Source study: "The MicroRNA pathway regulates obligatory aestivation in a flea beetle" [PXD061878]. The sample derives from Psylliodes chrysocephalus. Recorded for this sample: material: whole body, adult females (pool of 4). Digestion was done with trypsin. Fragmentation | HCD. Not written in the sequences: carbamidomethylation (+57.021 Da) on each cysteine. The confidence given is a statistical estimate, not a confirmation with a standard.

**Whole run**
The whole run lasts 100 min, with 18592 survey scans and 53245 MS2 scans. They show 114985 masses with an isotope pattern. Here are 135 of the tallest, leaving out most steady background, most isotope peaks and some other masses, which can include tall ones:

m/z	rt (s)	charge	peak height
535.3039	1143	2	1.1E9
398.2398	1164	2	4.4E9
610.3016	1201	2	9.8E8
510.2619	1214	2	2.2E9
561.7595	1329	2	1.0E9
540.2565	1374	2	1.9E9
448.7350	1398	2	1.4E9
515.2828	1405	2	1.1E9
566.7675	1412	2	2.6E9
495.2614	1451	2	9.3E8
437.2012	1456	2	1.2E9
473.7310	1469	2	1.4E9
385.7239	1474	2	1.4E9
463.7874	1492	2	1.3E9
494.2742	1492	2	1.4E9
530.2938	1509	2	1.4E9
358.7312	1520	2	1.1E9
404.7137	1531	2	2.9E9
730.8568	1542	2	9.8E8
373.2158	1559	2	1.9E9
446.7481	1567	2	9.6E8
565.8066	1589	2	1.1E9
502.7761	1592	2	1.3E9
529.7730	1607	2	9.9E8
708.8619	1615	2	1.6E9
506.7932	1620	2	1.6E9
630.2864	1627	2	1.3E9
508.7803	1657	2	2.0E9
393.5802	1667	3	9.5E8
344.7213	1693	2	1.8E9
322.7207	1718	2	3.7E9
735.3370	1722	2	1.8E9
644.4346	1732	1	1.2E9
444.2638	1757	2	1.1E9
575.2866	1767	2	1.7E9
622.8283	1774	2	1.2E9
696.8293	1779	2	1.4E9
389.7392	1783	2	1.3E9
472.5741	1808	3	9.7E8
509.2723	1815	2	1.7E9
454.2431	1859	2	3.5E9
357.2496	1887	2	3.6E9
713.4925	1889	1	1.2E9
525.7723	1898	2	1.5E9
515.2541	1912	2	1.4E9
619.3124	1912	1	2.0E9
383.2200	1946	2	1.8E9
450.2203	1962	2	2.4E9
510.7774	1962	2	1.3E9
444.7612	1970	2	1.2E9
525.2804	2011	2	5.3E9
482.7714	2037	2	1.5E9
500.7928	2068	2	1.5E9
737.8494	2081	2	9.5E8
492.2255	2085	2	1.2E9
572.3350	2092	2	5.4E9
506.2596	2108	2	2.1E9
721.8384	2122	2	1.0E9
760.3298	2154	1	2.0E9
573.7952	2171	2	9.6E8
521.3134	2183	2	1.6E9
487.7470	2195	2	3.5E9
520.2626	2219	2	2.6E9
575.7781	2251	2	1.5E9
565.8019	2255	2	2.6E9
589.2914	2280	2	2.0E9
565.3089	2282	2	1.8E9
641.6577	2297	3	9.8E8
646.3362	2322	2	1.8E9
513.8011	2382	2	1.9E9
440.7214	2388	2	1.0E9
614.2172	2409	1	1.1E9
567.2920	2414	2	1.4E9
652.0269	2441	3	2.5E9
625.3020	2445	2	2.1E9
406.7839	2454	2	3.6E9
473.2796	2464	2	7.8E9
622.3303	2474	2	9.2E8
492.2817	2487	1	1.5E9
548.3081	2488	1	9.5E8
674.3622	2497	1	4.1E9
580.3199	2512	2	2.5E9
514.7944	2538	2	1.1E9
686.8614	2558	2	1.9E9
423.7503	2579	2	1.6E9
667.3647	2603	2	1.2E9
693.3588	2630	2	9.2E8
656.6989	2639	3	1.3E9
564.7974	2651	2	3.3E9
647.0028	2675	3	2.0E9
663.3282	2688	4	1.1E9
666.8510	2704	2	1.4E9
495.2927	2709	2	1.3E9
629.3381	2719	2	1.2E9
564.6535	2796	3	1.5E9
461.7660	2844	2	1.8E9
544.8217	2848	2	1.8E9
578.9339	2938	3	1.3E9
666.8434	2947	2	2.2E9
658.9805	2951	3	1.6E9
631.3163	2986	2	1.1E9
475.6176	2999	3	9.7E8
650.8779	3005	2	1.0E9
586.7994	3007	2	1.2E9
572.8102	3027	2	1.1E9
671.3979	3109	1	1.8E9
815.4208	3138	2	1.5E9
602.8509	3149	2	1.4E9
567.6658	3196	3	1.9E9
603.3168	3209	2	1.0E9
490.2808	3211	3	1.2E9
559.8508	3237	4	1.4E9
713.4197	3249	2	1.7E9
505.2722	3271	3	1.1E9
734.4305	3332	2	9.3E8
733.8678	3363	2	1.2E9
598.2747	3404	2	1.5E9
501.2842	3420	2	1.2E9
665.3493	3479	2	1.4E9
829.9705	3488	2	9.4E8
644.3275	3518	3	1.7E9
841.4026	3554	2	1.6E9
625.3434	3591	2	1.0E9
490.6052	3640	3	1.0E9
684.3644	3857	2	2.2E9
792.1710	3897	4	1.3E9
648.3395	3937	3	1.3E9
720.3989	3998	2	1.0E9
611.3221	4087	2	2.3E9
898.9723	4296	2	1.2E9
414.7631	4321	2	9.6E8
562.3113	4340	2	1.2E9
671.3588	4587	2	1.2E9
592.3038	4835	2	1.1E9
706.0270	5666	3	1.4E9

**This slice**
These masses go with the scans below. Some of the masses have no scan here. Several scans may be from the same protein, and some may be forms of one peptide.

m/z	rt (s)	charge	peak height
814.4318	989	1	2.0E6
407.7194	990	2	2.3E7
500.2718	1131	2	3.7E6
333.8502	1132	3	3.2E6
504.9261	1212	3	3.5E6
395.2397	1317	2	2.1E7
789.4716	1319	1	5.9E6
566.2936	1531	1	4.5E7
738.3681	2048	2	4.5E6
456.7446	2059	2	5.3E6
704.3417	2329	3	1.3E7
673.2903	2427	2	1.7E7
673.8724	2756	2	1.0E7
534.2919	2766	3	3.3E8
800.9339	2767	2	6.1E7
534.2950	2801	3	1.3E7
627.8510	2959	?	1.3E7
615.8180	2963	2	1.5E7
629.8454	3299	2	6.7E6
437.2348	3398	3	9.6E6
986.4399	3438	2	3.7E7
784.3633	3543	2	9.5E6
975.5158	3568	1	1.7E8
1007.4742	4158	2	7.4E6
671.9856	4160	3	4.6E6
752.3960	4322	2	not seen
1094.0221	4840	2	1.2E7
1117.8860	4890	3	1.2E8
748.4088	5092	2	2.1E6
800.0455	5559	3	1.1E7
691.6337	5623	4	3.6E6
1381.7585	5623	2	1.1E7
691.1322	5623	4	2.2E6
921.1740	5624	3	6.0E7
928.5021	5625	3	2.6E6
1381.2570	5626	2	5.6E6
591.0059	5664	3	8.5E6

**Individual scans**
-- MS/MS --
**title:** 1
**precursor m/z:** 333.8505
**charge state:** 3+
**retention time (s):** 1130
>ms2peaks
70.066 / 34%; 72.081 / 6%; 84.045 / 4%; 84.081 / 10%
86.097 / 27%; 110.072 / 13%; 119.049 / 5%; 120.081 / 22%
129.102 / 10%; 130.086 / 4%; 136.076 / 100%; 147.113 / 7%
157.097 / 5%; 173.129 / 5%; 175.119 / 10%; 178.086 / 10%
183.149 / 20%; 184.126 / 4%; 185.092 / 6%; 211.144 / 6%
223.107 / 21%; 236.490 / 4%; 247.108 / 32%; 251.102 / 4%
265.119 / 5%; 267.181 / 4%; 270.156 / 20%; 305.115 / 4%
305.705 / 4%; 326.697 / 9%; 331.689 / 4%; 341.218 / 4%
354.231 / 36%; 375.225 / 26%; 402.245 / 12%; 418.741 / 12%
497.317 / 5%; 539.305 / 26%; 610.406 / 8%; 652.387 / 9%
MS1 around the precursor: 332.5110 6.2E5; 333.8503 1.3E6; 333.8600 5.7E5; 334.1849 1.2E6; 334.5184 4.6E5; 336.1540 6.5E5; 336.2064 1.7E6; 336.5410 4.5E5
Rank 1: YSPLHNIR, probability 99%
Ion assignments:
mz,ion
136.08,imm. Y
70.07,imm. P
86.10,imm. L/I
539.31,y4
375.23,y6^2
223.11,a2
270.16,y4^2
183.15,internal-PL-CO
110.07,imm. H
402.25,y3
418.74,y7^2
175.12,y1
326.70,y5^2
652.39,y5
185.09,internal-SP
211.14,internal-PL
157.10,internal-SP-CO
251.10,b2

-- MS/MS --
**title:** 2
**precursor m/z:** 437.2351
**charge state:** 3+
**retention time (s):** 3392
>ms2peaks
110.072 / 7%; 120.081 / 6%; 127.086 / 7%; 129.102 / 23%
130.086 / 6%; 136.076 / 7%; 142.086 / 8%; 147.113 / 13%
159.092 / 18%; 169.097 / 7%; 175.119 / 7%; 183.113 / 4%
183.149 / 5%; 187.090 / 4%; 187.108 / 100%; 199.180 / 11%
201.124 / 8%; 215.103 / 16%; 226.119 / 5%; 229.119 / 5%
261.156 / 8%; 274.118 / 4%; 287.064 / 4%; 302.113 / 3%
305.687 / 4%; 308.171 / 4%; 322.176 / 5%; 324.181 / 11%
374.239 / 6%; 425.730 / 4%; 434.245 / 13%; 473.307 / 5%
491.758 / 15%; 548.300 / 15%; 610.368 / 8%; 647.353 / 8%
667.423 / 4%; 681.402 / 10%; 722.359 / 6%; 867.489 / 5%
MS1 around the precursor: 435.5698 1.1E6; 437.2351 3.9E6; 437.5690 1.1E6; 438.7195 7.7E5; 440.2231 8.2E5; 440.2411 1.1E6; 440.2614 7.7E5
Rank 1: DVLDWAHVINK, probability 99%
Ion assignments:
mz,ion
187.11,a2
129.10,y1-H2O
159.09,imm. W
215.10,b2
491.76,y8^2
548.30,y9^2
434.25,y7^2
147.11,y1
681.40,y6
261.16,y2
610.37,y5
201.12,internal-LD-CO
110.07,imm. H
374.24,y3
130.09,y1-NH3
229.12,internal-LD
867.49,y7
473.31,y4
274.12,internal-DW-CO
305.69,y5^2
425.73,y7-NH3^2
308.17,internal-AHV
302.11,internal-DW

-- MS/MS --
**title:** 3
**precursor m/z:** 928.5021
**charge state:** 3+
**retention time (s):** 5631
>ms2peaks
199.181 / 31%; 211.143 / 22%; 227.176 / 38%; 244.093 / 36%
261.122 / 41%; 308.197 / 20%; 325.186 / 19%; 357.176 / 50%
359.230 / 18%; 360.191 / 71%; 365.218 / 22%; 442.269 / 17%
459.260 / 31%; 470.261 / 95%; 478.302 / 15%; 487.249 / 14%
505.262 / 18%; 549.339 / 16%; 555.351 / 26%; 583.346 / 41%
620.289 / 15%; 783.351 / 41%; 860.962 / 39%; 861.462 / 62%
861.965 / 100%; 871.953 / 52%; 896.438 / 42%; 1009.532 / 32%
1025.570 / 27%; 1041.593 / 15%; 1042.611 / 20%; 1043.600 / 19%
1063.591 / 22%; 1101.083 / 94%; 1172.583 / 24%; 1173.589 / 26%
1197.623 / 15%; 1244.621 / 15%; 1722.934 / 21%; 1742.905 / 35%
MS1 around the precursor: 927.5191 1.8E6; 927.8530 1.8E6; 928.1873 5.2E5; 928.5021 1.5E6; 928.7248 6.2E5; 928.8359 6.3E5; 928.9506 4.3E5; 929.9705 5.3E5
Rank 1: none found

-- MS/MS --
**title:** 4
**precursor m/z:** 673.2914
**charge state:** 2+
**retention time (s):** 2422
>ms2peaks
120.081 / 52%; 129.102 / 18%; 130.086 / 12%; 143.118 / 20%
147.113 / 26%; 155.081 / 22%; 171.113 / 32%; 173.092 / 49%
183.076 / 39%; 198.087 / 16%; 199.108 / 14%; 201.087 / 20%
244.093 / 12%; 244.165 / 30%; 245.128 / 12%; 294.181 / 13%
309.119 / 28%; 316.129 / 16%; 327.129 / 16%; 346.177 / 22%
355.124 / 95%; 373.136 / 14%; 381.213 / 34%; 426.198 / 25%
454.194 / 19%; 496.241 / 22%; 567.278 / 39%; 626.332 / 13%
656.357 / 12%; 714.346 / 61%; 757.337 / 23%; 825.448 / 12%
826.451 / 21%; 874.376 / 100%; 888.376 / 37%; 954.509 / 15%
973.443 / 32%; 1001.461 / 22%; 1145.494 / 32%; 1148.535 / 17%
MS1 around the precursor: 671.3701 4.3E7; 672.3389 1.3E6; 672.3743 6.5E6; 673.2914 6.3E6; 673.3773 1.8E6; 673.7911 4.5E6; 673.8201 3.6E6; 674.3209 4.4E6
Rank 1: EAGDVCFADSFK, probability 99%
Ion assignments:
mz,ion
874.38,y7
355.12,b4-H2O
714.35,y6
120.08,imm. F
173.09,a2
183.08,b2-H2O
567.28,y5
381.21,y3
1145.49,y10
973.44,y8
147.11,y1
496.24,y4
201.09,b2
454.19,b5-H2O
129.10,y1-H2O
373.14,b4
294.18,y2
130.09,y1-NH3
244.09,internal-AGD
Further peaks fit a co-eluting peptide: TPFLMSGTDYSK/2 at m/z 673.82, with b2 199.11, b3 346.18, y7 757.34, y8 888.38, y9 1001.46, y10 1148.54

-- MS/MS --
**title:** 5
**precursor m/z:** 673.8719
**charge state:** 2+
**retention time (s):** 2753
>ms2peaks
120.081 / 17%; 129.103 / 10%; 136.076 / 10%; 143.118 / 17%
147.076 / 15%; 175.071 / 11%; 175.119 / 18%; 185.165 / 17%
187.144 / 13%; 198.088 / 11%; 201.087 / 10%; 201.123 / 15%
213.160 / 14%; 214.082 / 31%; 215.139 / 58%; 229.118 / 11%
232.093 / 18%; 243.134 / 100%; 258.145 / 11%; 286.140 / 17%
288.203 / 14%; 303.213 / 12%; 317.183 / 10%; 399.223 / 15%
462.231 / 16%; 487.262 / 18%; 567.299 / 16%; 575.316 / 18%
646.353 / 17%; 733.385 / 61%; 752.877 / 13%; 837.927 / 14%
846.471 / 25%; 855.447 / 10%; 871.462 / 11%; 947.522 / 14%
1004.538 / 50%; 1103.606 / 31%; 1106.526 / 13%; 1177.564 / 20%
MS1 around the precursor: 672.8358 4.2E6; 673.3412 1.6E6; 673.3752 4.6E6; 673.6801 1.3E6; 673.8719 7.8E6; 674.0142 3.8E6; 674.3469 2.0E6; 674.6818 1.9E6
Rank 1: LEVGTISAITGER via the M+1 peak, probability 99%
Ion assignments:
mz,ion
243.13,b2
733.39,y7
215.14,a2
1004.54,y10
1103.61,y11
846.47,y8
575.32,y5
175.12,y1
646.35,y6
286.14,internal-EVG
462.23,y4
399.22,b4
201.12,internal-IS
947.52,y9
229.12,internal-EV
258.15,internal-VGT

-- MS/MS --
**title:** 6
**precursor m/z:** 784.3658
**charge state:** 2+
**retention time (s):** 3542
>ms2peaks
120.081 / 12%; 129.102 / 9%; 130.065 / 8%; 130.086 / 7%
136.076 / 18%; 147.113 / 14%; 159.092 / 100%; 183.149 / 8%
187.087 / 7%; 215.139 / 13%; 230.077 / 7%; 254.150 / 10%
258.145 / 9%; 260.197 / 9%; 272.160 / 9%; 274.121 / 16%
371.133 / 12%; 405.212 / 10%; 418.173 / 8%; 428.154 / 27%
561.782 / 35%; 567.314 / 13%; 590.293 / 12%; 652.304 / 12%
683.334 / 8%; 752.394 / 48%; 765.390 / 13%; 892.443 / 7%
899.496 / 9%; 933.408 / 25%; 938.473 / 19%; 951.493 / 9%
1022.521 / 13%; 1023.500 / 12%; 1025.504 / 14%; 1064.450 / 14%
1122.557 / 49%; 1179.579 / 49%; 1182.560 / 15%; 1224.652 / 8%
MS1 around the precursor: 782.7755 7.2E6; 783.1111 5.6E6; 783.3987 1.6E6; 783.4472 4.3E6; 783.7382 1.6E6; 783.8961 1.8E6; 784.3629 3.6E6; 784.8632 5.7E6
Rank 1: SGLFVMPDMNAETR, probability 90%
Ion assignments:
mz,ion
933.41,y8
1064.45,y9
590.29,y5
120.08,imm. F
405.21,b4
258.15,b3
Further peaks fit a co-eluting peptide: NSWGPSWGQSGYIK/2 at m/z 783.87, with y1 147.11, y2 260.20, y5 567.31, y7 752.39, y8 938.47, y9 1025.50, y10 1122.56, y11 1179.58

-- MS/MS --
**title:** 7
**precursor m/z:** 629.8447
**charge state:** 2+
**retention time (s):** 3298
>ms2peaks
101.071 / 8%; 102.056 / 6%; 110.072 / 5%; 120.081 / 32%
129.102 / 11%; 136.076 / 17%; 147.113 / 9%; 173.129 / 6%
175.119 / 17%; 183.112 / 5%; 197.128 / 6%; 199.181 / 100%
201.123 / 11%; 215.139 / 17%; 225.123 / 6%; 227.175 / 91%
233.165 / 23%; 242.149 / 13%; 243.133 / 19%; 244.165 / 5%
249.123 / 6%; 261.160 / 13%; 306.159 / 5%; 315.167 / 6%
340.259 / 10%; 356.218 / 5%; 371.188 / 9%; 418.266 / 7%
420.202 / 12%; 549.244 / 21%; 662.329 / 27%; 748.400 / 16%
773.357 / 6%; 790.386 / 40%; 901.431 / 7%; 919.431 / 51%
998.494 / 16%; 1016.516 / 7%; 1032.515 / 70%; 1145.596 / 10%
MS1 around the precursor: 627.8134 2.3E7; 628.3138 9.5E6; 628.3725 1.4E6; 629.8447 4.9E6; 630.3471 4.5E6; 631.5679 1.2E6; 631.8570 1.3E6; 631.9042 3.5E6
Rank 1: ILLEQLENMR, probability 99%
Ion assignments:
mz,ion
199.18,a2
227.18,b2
1032.52,y8
919.43,y7
790.39,y6
662.33,y5
549.24,y4
243.13,internal-LE
215.14,internal-LE-CO
175.12,y1
242.15,internal-QL
420.20,y3
340.26,b3
1145.60,y9
101.07,imm. Q
773.36,y6-NH3
225.12,internal-LE-H2O
102.06,imm. E
356.22,internal-LLE
306.16,y2

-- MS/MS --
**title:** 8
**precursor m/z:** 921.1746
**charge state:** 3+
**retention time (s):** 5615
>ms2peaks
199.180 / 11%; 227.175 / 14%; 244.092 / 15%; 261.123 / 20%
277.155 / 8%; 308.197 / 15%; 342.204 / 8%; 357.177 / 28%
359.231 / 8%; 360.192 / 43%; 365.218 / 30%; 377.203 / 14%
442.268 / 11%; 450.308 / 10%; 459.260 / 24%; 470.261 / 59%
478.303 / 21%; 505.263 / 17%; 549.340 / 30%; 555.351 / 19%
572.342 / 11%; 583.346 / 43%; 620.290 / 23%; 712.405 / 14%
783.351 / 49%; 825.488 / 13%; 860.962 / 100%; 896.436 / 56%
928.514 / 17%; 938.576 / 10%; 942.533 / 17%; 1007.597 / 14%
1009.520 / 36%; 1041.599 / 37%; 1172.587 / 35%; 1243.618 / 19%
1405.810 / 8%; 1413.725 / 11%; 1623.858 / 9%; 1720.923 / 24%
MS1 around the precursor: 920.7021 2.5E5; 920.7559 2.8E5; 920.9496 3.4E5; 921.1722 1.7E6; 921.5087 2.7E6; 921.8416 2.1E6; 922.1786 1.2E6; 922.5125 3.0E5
Rank 1: ILDQIPYVVPPLGLAYIIYDQTEK, probability 99%
Ion assignments:
mz,ion
860.96,y15^2
470.26,b4
896.44,y7
783.35,y6
360.19,internal-PYV
583.35,b5
1041.60,b9
1009.52,y8
1172.59,y9
549.34,internal-PPLGLA
365.22,internal-PPLG
357.18,internal-LDQ
1720.92,y15
459.26,internal-PYVV
620.29,y5
478.30,internal-PPLGL
261.12,internal-PY
555.35,a5
1243.62,y10
942.53,b8
505.26,y4
308.20,internal-PPL
244.09,internal-DQ
227.18,b2
377.20,y3
1413.73,y12
199.18,a2
442.27,a4
1623.86,y14
277.16,internal-YI
342.20,b3
1405.81,b13

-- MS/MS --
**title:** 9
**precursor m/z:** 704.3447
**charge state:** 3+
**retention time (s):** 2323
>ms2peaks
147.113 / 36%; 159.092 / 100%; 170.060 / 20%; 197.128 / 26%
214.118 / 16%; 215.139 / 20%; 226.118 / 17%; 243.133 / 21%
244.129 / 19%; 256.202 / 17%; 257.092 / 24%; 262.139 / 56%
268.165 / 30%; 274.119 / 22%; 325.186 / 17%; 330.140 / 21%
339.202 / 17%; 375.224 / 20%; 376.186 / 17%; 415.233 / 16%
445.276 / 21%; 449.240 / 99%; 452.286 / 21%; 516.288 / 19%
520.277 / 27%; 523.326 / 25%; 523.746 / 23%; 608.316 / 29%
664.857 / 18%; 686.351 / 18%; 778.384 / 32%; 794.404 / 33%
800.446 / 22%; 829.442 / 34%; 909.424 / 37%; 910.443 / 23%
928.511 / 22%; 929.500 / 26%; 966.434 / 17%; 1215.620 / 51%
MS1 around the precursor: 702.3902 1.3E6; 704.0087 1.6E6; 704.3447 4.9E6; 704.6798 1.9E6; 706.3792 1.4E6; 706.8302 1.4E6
Rank 1: EHHRLMLKNPADYENDK via the M+1 peak, probability 30%
Ion assignments:
mz,ion
262.14,y2
147.11,y1
794.40,b13-H2O^2
244.13,y2-H2O
376.19,y3

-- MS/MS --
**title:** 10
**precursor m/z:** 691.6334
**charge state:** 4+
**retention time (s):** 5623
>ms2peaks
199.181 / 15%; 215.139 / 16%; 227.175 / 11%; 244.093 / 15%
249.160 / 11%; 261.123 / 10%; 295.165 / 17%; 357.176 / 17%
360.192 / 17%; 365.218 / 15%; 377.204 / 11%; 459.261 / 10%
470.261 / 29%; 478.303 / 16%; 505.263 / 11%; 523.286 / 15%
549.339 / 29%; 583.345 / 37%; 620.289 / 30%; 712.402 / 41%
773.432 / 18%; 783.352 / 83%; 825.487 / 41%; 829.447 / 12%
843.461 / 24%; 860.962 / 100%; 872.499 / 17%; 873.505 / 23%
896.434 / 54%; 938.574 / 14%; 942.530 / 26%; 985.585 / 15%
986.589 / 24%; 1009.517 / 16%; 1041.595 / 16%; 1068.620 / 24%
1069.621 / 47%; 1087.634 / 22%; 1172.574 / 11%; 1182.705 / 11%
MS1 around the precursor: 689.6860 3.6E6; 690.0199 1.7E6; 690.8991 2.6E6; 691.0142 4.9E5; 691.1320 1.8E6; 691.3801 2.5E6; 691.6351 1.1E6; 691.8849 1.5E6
Rank 1: ILDQIPYVVPPLGLAYIIYDQTEK via the M+2 peak, probability 99%
Ion assignments:
mz,ion
860.96,y15^2
783.35,y6
896.43,y7
583.35,b5
620.29,y5
470.26,b4
549.34,internal-PPLGLA
942.53,b8
843.46,b7
357.18,internal-LDQ
360.19,internal-PYV
1041.60,b9
1009.52,y8
478.30,internal-PPLGL
244.09,internal-DQ
365.22,internal-PPLG
199.18,a2
505.26,y4
227.18,b2
377.20,y3
1172.57,y9
459.26,internal-PYVV
261.12,internal-PY

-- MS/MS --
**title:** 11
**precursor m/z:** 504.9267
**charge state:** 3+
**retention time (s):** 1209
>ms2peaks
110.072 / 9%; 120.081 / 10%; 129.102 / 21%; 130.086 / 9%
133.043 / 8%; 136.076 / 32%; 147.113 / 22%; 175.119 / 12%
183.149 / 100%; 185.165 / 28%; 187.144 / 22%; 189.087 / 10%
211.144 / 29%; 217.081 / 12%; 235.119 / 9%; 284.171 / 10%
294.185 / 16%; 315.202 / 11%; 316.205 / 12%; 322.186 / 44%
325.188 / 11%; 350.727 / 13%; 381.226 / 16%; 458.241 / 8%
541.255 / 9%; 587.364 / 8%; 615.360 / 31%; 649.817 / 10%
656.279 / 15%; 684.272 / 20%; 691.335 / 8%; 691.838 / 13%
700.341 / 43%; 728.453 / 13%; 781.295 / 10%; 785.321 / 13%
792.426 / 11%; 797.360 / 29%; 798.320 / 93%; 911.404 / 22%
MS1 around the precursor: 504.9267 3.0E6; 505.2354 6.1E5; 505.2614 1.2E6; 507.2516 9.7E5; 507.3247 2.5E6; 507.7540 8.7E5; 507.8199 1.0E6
Rank 1: ITRPFLEDCPHK, probability 99%
Ion assignments:
mz,ion
700.34,y11^2
615.36,b5
187.14,a2
147.11,y1
129.10,y1-H2O
381.23,y3
656.28,y5
785.32,y6
691.84,y11-H2O^2 13C
728.45,b6
284.17,y2
649.82,y10^2
120.08,imm. F
110.07,imm. H
541.26,y4
130.09,y1-NH3
691.34,y11-H2O^2
587.36,a5
133.04,imm. C(cam)

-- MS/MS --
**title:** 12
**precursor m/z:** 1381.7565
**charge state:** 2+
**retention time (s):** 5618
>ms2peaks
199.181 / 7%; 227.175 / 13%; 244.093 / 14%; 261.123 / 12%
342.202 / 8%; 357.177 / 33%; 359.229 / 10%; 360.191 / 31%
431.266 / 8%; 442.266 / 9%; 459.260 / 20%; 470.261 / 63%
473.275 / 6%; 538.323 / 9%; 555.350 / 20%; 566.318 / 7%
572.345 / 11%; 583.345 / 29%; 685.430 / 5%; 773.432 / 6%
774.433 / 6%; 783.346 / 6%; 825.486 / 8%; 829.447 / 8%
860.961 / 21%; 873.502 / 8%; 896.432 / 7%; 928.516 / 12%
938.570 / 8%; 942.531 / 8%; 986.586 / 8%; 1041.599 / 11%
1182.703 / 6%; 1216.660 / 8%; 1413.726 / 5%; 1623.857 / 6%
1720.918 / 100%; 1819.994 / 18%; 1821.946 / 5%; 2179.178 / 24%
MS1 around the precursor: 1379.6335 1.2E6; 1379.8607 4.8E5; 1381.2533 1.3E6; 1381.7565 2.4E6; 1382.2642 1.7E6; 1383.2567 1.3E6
Rank 1: ILDQIPYVVPPLGLAYIIYDQTEK via the M+1 peak, probability 90%
Ion assignments:
mz,ion
1720.92,y15
470.26,b4
357.18,internal-LDQ
360.19,internal-PYV
583.35,b5
2179.18,y19
860.96,y15^2
459.26,internal-PYVV
555.35,a5
1819.99,y16
244.09,internal-DQ
227.18,b2
261.12,internal-PY
1041.60,b9
442.27,a4
942.53,b8
342.20,b3
896.43,y7
199.18,a2
566.32,b5-NH3
783.35,y6
1623.86,y14
473.28,internal-IPYV
1413.73,y12

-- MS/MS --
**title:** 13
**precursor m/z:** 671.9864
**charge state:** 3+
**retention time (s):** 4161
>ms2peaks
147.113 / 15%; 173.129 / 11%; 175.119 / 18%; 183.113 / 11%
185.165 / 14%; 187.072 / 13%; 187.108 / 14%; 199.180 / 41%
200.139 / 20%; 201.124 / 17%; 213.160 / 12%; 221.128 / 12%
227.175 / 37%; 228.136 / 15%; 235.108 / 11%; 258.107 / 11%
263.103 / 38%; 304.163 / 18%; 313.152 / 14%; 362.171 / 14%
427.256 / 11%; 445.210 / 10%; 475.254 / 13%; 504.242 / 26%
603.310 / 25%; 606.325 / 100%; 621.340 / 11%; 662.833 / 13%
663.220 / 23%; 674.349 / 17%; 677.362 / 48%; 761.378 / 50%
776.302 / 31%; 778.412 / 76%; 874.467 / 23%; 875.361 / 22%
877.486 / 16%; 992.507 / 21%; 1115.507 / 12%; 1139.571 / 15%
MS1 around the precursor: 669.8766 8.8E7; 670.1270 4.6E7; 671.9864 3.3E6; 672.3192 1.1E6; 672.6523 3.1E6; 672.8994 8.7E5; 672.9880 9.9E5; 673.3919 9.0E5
Rank 1: GADCCVLVFDVTAPNTFK, probability 99%
Ion assignments:
mz,ion
606.33,y5
778.41,y7
761.38,y7-NH3
677.36,y6
263.10,internal-FD
776.30,b7
663.22,b6
992.51,y9
201.12,internal-VT
877.49,y8
1139.57,y10
147.11,y1
362.17,internal-VFD
185.17,internal-VL-CO
313.15,internal-PNT
187.07,internal-AD
475.25,internal-LVFD
213.16,internal-VL
173.13,internal-VT-CO
183.11,internal-VT-H2O
235.11,internal-FD-CO
Further peaks fit a co-eluting peptide: ILVIEDHYPEGGMGEAVLSAVAEER/4 at m/z 671.84, with y1 175.12, b2 227.18, y2 304.16, y4 504.24, y5 603.31, y6 674.35, y8 874.47

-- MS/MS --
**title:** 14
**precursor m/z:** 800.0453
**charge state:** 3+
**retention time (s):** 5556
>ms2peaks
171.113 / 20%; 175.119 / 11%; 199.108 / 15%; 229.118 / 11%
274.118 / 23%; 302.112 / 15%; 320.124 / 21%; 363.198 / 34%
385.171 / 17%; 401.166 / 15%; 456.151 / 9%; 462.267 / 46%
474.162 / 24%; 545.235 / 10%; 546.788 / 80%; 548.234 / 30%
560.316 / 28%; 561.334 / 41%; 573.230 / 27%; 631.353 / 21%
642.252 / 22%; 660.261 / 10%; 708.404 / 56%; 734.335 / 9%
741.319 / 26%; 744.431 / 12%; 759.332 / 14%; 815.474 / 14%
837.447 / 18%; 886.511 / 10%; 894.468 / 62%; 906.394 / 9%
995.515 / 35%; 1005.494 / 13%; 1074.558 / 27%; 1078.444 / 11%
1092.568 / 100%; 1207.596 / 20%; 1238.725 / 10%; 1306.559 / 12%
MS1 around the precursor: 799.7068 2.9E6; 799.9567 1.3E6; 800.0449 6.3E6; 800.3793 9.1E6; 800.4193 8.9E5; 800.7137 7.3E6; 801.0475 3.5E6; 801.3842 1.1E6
Rank 1: no reliable match

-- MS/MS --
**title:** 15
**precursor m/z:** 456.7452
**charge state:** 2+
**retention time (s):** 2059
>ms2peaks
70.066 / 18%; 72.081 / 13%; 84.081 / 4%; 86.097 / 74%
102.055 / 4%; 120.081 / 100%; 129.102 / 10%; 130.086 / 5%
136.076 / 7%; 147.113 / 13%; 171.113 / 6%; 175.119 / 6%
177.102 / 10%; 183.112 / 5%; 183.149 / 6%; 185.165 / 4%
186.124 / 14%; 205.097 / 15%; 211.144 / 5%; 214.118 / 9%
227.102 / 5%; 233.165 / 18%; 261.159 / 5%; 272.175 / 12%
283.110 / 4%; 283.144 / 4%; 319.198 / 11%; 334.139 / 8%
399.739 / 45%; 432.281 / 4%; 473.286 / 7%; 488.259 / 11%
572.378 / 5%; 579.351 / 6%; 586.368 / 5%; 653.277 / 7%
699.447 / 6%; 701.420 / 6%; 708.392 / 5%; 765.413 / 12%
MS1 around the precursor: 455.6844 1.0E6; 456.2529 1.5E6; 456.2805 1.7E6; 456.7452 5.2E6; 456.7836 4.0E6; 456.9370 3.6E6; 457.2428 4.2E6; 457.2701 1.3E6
Rank 1: FGEFITAK, probability 99%
Ion assignments:
mz,ion
120.08,imm. F
86.10,imm. L/I
233.17,internal-FI-CO
205.10,b2
147.11,y1
765.41,y7
319.20,y3
129.10,y1-H2O
177.10,a2
334.14,b3
579.35,y5
708.39,y6
261.16,internal-FI
130.09,y1-NH3
432.28,y4
102.06,imm. E
84.08,imm. K-NH3

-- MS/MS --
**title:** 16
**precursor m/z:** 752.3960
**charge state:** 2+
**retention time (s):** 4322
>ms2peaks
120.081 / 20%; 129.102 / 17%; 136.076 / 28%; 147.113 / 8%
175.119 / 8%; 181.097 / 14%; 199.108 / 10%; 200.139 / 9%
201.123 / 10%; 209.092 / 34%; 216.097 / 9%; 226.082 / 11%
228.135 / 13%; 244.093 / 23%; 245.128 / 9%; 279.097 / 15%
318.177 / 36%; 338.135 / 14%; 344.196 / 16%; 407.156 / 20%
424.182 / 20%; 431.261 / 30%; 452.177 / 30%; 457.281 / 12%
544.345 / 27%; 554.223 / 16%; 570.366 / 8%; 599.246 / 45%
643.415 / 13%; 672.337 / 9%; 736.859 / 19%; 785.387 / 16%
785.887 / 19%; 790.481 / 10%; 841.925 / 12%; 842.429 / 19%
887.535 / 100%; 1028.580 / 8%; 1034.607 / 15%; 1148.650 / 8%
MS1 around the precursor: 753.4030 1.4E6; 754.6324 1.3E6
Rank 1: EPENFPFVLLGNK, probability 99%
Ion assignments:
mz,ion
887.54,y8
599.25,b5-H2O
318.18,y3
209.09,b2-H2O
452.18,b4-H2O
431.26,y4
544.35,y5
244.09,internal-EN
120.08,imm. F
129.10,y1-H2O
344.20,internal-PFV
1034.61,y9
338.14,b3-H2O
643.42,y6
457.28,internal-PFVL
226.08,internal-EN-H2O
199.11,a2
790.48,y7
245.13,internal-FP
216.10,internal-EN-CO
570.37,internal-PFVLL
147.11,y1
1148.65,y10

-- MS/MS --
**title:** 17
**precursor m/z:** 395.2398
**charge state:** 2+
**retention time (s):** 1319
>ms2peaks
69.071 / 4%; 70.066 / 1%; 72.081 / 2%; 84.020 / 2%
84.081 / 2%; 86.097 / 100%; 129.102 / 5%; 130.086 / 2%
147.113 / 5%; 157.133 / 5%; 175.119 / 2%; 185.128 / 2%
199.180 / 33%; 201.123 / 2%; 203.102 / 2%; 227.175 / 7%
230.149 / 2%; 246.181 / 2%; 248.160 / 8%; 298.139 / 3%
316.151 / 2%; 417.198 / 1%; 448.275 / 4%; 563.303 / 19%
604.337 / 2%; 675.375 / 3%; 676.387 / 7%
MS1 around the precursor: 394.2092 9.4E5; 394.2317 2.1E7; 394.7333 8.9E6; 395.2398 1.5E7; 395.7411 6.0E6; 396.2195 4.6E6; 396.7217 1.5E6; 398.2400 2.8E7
Rank 1: LLDTVTK, probability 85%
Ion assignments:
mz,ion
86.10,imm. L/I
199.18,a2
563.30,y5
248.16,y2
676.39,y6
227.18,b2
147.11,y1
129.10,y1-H2O
448.28,y4
298.14,internal-DTV-H2O
201.12,internal-TV
72.08,imm. V
130.09,y1-NH3
230.15,y2-H2O
84.08,imm. K-NH3
316.15,internal-DTV
417.20,internal-DTVT

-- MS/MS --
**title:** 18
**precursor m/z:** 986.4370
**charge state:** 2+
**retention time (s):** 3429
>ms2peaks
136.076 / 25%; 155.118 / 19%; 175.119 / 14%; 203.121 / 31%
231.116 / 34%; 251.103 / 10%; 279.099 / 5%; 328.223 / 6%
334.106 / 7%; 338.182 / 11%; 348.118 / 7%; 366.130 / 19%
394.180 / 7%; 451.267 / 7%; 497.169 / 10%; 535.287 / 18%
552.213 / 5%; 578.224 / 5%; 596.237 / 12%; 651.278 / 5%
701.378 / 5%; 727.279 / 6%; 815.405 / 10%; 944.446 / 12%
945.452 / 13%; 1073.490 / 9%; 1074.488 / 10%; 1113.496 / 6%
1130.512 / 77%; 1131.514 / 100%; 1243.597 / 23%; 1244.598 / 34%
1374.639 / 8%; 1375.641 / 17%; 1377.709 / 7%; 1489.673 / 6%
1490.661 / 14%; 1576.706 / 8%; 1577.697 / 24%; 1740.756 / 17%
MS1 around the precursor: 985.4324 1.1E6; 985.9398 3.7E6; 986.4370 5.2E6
Rank 1: unidentified

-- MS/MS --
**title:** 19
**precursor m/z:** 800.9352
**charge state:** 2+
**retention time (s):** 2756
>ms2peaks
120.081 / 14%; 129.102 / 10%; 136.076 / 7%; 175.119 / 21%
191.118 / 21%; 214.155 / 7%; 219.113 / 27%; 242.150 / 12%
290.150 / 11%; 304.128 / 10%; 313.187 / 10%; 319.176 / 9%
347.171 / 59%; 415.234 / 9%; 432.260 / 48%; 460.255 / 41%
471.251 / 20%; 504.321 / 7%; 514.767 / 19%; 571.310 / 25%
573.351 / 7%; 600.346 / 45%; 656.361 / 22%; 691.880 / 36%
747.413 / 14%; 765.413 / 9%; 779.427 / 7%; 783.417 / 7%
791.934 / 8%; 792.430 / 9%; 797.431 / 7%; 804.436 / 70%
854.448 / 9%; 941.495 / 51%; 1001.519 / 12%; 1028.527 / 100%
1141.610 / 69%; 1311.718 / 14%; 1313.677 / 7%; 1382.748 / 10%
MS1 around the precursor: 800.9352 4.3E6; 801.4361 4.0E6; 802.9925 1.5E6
Rank 1: AFAGIISHGFPNTLR, probability 99%
Ion assignments:
mz,ion
1028.53,y9
804.44,y7
1141.61,y10
347.17,b4
941.50,y8
432.26,a5
600.35,y5
460.26,b5
691.88,y13^2
219.11,b2
571.31,y10^2
656.36,y12^2
191.12,a2
175.12,y1
471.25,y8^2
514.77,y9^2
1311.72,y12
747.41,y6
120.08,imm. F
242.15,internal-AGI
1001.52,b10
290.15,b3
1382.75,y13
319.18,a4
765.41,y14^2
792.43,precursor-H2O^2 13C
854.45,b9
791.93,precursor-H2O^2
797.43,b8

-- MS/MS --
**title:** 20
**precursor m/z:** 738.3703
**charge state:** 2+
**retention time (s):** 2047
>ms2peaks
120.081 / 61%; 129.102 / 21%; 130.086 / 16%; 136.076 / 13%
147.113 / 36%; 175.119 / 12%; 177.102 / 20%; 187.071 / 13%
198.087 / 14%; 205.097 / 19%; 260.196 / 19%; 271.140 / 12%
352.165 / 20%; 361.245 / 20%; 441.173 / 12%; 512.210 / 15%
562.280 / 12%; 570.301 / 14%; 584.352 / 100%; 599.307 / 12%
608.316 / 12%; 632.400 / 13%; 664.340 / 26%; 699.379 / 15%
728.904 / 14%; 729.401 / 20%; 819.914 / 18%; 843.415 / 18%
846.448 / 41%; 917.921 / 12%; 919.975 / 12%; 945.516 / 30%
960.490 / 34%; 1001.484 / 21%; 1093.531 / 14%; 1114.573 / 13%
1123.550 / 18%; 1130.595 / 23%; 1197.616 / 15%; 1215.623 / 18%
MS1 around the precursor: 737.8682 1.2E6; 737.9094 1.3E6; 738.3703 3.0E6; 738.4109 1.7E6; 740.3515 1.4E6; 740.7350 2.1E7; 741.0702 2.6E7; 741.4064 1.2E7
Rank 1: GFFYGGYLHQTGK via the M+1 peak, probability 90%
Ion assignments:
mz,ion
120.08,imm. F
846.45,y7
147.11,y1
960.49,y9
129.10,y1-H2O
177.10,a2
352.17,b3
205.10,b2
1123.55,y10
130.09,y1-NH3
570.30,y5
136.08,imm. Y
562.28,y10^2
441.17,internal-YGGY

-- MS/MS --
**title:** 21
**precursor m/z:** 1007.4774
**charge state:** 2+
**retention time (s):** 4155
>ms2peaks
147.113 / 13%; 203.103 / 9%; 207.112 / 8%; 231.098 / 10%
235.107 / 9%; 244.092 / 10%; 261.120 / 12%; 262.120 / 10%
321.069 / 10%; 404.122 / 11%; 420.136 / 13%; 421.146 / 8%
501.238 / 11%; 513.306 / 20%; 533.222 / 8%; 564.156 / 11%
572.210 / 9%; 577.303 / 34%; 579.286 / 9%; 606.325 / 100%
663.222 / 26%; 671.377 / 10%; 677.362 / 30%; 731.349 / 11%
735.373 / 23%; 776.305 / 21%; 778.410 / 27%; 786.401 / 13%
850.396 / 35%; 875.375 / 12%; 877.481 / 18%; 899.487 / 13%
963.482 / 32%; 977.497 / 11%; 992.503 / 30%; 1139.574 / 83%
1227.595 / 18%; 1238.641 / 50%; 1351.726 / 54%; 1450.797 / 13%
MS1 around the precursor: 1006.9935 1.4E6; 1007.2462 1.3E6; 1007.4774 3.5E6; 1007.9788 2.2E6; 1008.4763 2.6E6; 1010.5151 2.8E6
Same neutral mass as scan 13, in a different charge state and at about the same time. The peaks in common include scan 13's b7, y1, y5, y6, y7, y8, y9 and y10.
Rank 1: GADCCVLVFDVTAPNTFK, probability 99%
Ion assignments:
mz,ion
606.33,y5
1139.57,y10
1351.73,y12
1238.64,y11
677.36,y6
992.50,y9
778.41,y7
663.22,b6
776.31,b7
877.48,y8
420.14,internal-CCV
147.11,y1
1450.80,y13
875.38,b8
564.16,b5
404.12,b4
244.09,b3
321.07,internal-CC
533.22,internal-CCVL

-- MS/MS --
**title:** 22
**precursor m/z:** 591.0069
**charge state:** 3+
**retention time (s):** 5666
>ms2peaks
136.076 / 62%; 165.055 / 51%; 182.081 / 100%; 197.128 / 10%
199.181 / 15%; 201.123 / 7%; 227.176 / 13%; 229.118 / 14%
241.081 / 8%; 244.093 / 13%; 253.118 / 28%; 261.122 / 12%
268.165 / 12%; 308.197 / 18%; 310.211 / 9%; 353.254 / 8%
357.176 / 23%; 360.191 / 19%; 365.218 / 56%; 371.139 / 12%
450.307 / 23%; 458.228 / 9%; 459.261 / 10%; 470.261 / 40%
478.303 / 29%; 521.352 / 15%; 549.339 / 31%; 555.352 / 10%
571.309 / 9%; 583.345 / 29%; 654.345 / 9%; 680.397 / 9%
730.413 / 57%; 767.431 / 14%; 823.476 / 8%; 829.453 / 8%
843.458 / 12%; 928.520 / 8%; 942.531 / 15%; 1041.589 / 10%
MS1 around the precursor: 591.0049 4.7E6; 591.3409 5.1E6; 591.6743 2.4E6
Against scan 8, this peptide measures about 990.50 Da lighter. Shared peaks include scan 8's b2, b4, b5, b8 and b9. Moved by the same mass: that scan's y9 to 182.08 (y1 here), y10 to 253.12 (y2 here), y15 to 730.41 (y7 here).
Rank 1: ILDQIPYVVPPLGLAY, probability 99%
Ion assignments:
mz,ion
182.08,y1
136.08,imm. Y
730.41,y7
365.22,internal-PPLG
470.26,b4
549.34,internal-PPLGLA
478.30,internal-PPLGL
583.35,b5
253.12,y2
357.18,internal-LDQ
360.19,internal-PYV
308.20,internal-PPL
199.18,a2
942.53,b8
229.12,internal-LD
227.18,b2
244.09,internal-DQ
268.17,internal-PLG
843.46,b7
261.12,internal-PY
459.26,internal-PYVV
1041.59,b9
197.13,internal-VP
555.35,a5
680.40,b6
201.12,internal-LD-CO

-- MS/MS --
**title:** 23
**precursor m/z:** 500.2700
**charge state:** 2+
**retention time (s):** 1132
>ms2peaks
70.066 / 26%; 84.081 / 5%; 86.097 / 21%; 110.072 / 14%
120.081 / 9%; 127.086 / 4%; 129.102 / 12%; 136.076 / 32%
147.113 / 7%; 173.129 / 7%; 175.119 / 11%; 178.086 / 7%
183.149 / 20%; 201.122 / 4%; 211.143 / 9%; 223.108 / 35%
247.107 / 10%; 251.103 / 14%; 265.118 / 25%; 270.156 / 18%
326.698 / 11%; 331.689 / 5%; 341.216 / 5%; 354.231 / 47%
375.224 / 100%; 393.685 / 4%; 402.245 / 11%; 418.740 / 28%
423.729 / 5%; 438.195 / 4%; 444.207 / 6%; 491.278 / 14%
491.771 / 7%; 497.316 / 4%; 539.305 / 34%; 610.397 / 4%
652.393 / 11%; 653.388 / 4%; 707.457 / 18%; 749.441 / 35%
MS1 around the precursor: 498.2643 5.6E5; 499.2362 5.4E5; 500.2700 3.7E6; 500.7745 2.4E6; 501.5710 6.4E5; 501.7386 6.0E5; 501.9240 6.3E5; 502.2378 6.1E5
The same neutral mass as scan 1, at another charge and at about the same time. Recurring here: scan 1's y1, y3, y4, y4^2, y5, y5^2, y6^2 and y7^2.
Rank 1: YSPLHNIR, probability 99%
Ion assignments:
mz,ion
375.22,y6^2
223.11,a2
749.44,y6
539.31,y4
136.08,imm. Y
418.74,y7^2
70.07,imm. P
86.10,imm. L/I
183.15,internal-PL-CO
270.16,y4^2
110.07,imm. H
251.10,b2
652.39,y5
326.70,y5^2
402.25,y3
175.12,y1
211.14,internal-PL

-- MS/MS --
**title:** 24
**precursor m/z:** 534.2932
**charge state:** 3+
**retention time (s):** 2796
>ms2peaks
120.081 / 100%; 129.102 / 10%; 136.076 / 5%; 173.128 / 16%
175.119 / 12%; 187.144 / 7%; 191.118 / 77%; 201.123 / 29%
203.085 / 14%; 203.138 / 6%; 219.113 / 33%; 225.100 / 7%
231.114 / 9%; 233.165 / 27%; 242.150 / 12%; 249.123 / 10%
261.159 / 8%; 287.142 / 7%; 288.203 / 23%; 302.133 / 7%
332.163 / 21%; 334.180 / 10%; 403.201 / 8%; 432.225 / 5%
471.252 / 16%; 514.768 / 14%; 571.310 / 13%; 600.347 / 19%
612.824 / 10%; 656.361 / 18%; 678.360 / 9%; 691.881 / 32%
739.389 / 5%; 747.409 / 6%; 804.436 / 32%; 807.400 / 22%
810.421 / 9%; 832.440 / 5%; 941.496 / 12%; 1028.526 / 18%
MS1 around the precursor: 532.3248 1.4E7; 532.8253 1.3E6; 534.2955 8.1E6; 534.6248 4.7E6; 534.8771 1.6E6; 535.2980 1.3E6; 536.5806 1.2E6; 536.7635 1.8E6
Same neutral mass as scan 19, in a different charge state. Recurring here: scan 19's y7, y8, y8^2, y9, y9^2, y10^2, y12^2 and y13^2.
Rank 1: AFAGIISHGFPNTLR, probability 99%
Ion assignments:
mz,ion
120.08,imm. F
191.12,a2
219.11,b2
804.44,y7
691.88,y13^2
201.12,internal-IS
288.20,y2
600.35,y5
656.36,y12^2
1028.53,y9
471.25,y8^2
173.13,internal-IS-CO
514.77,y9^2
571.31,y10^2
175.12,y1
941.50,y8
242.15,internal-AGI
225.10,internal-SH
747.41,y6

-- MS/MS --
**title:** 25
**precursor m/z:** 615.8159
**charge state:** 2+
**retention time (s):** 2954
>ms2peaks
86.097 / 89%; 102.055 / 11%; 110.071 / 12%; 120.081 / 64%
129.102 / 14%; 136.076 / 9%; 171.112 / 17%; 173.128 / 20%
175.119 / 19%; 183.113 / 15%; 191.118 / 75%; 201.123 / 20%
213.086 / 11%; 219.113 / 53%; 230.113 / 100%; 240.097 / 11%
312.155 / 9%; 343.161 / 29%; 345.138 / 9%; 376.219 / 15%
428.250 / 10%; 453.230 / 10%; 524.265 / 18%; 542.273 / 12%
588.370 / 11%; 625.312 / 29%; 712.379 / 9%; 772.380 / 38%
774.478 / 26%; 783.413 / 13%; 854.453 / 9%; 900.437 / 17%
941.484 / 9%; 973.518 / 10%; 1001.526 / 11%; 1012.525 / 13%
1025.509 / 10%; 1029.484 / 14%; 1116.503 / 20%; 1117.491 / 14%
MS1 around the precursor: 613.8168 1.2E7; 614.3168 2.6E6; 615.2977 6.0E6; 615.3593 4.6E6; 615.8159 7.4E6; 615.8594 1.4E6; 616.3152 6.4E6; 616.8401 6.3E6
Compared with scan 19, this peptide measures about 370.24 Da lighter. Shared peaks include scan 19's b2, b9 and b10. Shifted by that mass: scan 19's y5 to 230.11 (y2 here), y12 to 941.48 (y9 here), y13 to 1012.53 (y10 here).
Rank 1: AFAGIISHGFPN, probability 60%
Ion assignments:
mz,ion
230.11,y2
86.10,imm. L/I
191.12,a2
120.08,imm. F
219.11,b2
173.13,internal-IS-CO
201.12,internal-IS
171.11,internal-GI
183.11,internal-IS-H2O
1012.53,y10
110.07,imm. H
213.09,y2-NH3
1001.53,b10
854.45,b9
941.48,y9

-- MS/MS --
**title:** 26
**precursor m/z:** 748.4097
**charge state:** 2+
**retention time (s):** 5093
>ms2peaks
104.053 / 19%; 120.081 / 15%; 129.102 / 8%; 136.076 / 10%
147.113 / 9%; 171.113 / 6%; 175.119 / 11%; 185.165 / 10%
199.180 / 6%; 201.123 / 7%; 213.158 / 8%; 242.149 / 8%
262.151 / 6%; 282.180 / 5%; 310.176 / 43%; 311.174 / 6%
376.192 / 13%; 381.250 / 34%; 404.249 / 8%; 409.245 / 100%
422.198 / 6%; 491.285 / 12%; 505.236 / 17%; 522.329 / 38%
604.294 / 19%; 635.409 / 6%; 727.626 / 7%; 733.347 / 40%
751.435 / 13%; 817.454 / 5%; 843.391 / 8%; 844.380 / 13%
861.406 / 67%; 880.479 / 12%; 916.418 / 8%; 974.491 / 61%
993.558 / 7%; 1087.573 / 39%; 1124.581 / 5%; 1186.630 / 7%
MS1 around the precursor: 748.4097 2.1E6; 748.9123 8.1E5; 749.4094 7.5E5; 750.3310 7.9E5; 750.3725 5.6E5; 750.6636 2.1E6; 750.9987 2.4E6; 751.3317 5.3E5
Rank 1: (-17.03)-QVVVLLQEVENSR, probability 99%
Ion assignments:
mz,ion
409.25,b4
861.41,y7
974.49,y8
310.18,b3
733.35,y6
1087.57,y9
522.33,b5
381.25,a4
505.24,y4
376.19,y3
844.38,y7-NH3
175.12,y1
185.17,internal-VL-CO
843.39,y7-H2O
213.16,internal-VL
242.15,internal-LQ
262.15,y2
422.20,y7-H2O^2
635.41,b6
282.18,a3

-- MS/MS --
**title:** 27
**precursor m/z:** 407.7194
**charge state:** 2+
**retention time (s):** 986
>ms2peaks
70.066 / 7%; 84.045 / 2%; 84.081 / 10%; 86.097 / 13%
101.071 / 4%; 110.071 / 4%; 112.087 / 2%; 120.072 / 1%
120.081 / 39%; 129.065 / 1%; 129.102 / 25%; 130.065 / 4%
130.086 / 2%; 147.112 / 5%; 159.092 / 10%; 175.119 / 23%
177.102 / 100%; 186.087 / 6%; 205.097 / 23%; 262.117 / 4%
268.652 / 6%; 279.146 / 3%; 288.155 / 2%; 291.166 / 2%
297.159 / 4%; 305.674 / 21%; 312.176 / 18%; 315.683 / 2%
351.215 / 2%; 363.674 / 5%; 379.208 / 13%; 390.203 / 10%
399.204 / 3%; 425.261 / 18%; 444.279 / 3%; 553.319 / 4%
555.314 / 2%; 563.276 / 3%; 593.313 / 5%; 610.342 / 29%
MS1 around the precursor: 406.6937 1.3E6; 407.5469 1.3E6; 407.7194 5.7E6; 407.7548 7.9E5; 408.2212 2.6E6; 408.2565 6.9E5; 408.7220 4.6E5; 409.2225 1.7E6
Rank 1: GFGQLHR, probability 99%
Ion assignments:
mz,ion
177.10,a2
120.08,imm. F
610.34,y5
205.10,b2
175.12,y1
305.67,y5^2
312.18,y2
425.26,y3
86.10,imm. L/I
379.21,y6^2
268.65,y4-NH3^2
186.09,internal-GQ
593.31,y5-NH3
297.16,y5-NH3^2
553.32,y4
262.12,b3
101.07,imm. Q
110.07,imm. H
399.20,precursor-NH3^2
84.05,imm. Q-NH3
112.09,imm. R-NH3

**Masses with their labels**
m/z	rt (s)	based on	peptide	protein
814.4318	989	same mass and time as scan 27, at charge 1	GFGQLHR	Cytochrome b-c1 complex subunit 8 (A0A9P0G8J7)
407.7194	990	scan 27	GFGQLHR	Cytochrome b-c1 complex subunit 8 (A0A9P0G8J7)
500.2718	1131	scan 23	YSPLHNIR	Prolyl endopeptidase (A0A9P0CJ77)
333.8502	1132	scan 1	YSPLHNIR	Prolyl endopeptidase (A0A9P0CJ77)
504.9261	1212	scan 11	ITRPFLEDCPHK	Prolyl endopeptidase (A0A9P0CJ77)
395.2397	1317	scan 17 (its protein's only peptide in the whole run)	LLDTVTK	HECT-type E3 ubiquitin transferase (A0A9P0D6V6) (rests on one peptide)
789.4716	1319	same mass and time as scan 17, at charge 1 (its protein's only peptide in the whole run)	LLDTVTK	HECT-type E3 ubiquitin transferase (A0A9P0D6V6) (rests on one peptide)
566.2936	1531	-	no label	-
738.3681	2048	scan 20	GFFYGGYLHQTGK via the M+1 peak	Prolyl endopeptidase (A0A9P0CJ77)
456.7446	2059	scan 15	FGEFITAK	Nucleoprotein TPR (A0A9P0CYE0)
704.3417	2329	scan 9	EHHRLMLKNPADYENDK via the M+1 peak (only a guess)	Cytochrome b-c1 complex subunit 8 (A0A9P0G8J7), if the peptide is right
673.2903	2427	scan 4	EAGDVCFADSFK	RRM domain-containing protein (A0A9P0CNZ3)
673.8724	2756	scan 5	LEVGTISAITGER via the M+1 peak	Prolyl endopeptidase (A0A9P0CJ77)
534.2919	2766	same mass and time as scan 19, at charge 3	AFAGIISHGFPNTLR	Cytochrome b-c1 complex subunit 8 (A0A9P0G8J7)
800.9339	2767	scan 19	AFAGIISHGFPNTLR	Cytochrome b-c1 complex subunit 8 (A0A9P0G8J7)
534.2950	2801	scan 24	AFAGIISHGFPNTLR	Cytochrome b-c1 complex subunit 8 (A0A9P0G8J7)
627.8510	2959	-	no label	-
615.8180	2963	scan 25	AFAGIISHGFPN (uncertain)	Cytochrome b-c1 complex subunit 8 (A0A9P0G8J7), if the peptide is right
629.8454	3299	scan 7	ILLEQLENMR	Nucleoprotein TPR (A0A9P0CYE0)
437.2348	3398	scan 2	DVLDWAHVINK	Prolyl endopeptidase (A0A9P0CJ77)
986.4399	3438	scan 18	no label	-
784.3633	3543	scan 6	SGLFVMPDMNAETR	Nucleoprotein TPR (A0A9P0CYE0)
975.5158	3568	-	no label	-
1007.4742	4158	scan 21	GADCCVLVFDVTAPNTFK	Uncharacterized protein (A0A9P0CX21)
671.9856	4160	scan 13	GADCCVLVFDVTAPNTFK	Uncharacterized protein (A0A9P0CX21)
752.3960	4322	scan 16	EPENFPFVLLGNK	Uncharacterized protein (A0A9P0CX21)
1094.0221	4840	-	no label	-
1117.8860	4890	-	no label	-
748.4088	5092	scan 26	(-17.03)-QVVVLLQEVENSR	Nucleoprotein TPR (A0A9P0CYE0)
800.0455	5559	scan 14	no label	-
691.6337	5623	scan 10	ILDQIPYVVPPLGLAYIIYDQTEK via the M+2 peak	Cytochrome b-c1 complex subunit 8 (A0A9P0G8J7)
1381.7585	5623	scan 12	ILDQIPYVVPPLGLAYIIYDQTEK via the M+1 peak	Cytochrome b-c1 complex subunit 8 (A0A9P0G8J7)
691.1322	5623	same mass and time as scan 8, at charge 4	ILDQIPYVVPPLGLAYIIYDQTEK	Cytochrome b-c1 complex subunit 8 (A0A9P0G8J7)
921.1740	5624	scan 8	ILDQIPYVVPPLGLAYIIYDQTEK	Cytochrome b-c1 complex subunit 8 (A0A9P0G8J7)
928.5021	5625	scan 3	no label	-
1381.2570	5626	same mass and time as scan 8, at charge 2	ILDQIPYVVPPLGLAYIIYDQTEK	Cytochrome b-c1 complex subunit 8 (A0A9P0G8J7)
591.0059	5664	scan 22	ILDQIPYVVPPLGLAY	Cytochrome b-c1 complex subunit 8 (A0A9P0G8J7)

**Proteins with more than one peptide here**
- Scans 1, 2, 5, 11, 20 and 23: 5 peptides of Prolyl endopeptidase (PSYICH_LOCUS4274, A0A9P0CJ77). These scans cover residues 66-77, 201-213, 351-361, 392-404 and 629-636 of its 725 residues.
- Scans 6, 7, 15 and 26: 4 peptides of Nucleoprotein TPR (PSYICH_LOCUS7324, A0A9P0CYE0). These scans cover residues 35-42, 495-507, 684-693 and 909-922 of its 2309 residues.
- Scans 8, 10, 12, 19, 22, 24 and 27: 4 peptides of Cytochrome b-c1 complex subunit 8 (PSYICH_LOCUS4723, A0A9P0G8J7). These scans cover residues 4-10, 26-40 and 42-65 of its 82 residues. Scans 9 and 25 may belong here too.
- Scans 13, 16 and 21: 2 peptides of Uncharacterized protein (PSYICH_LOCUS9117, A0A9P0CX21). These scans cover residues 80-97 and 114-126 of its 208 residues.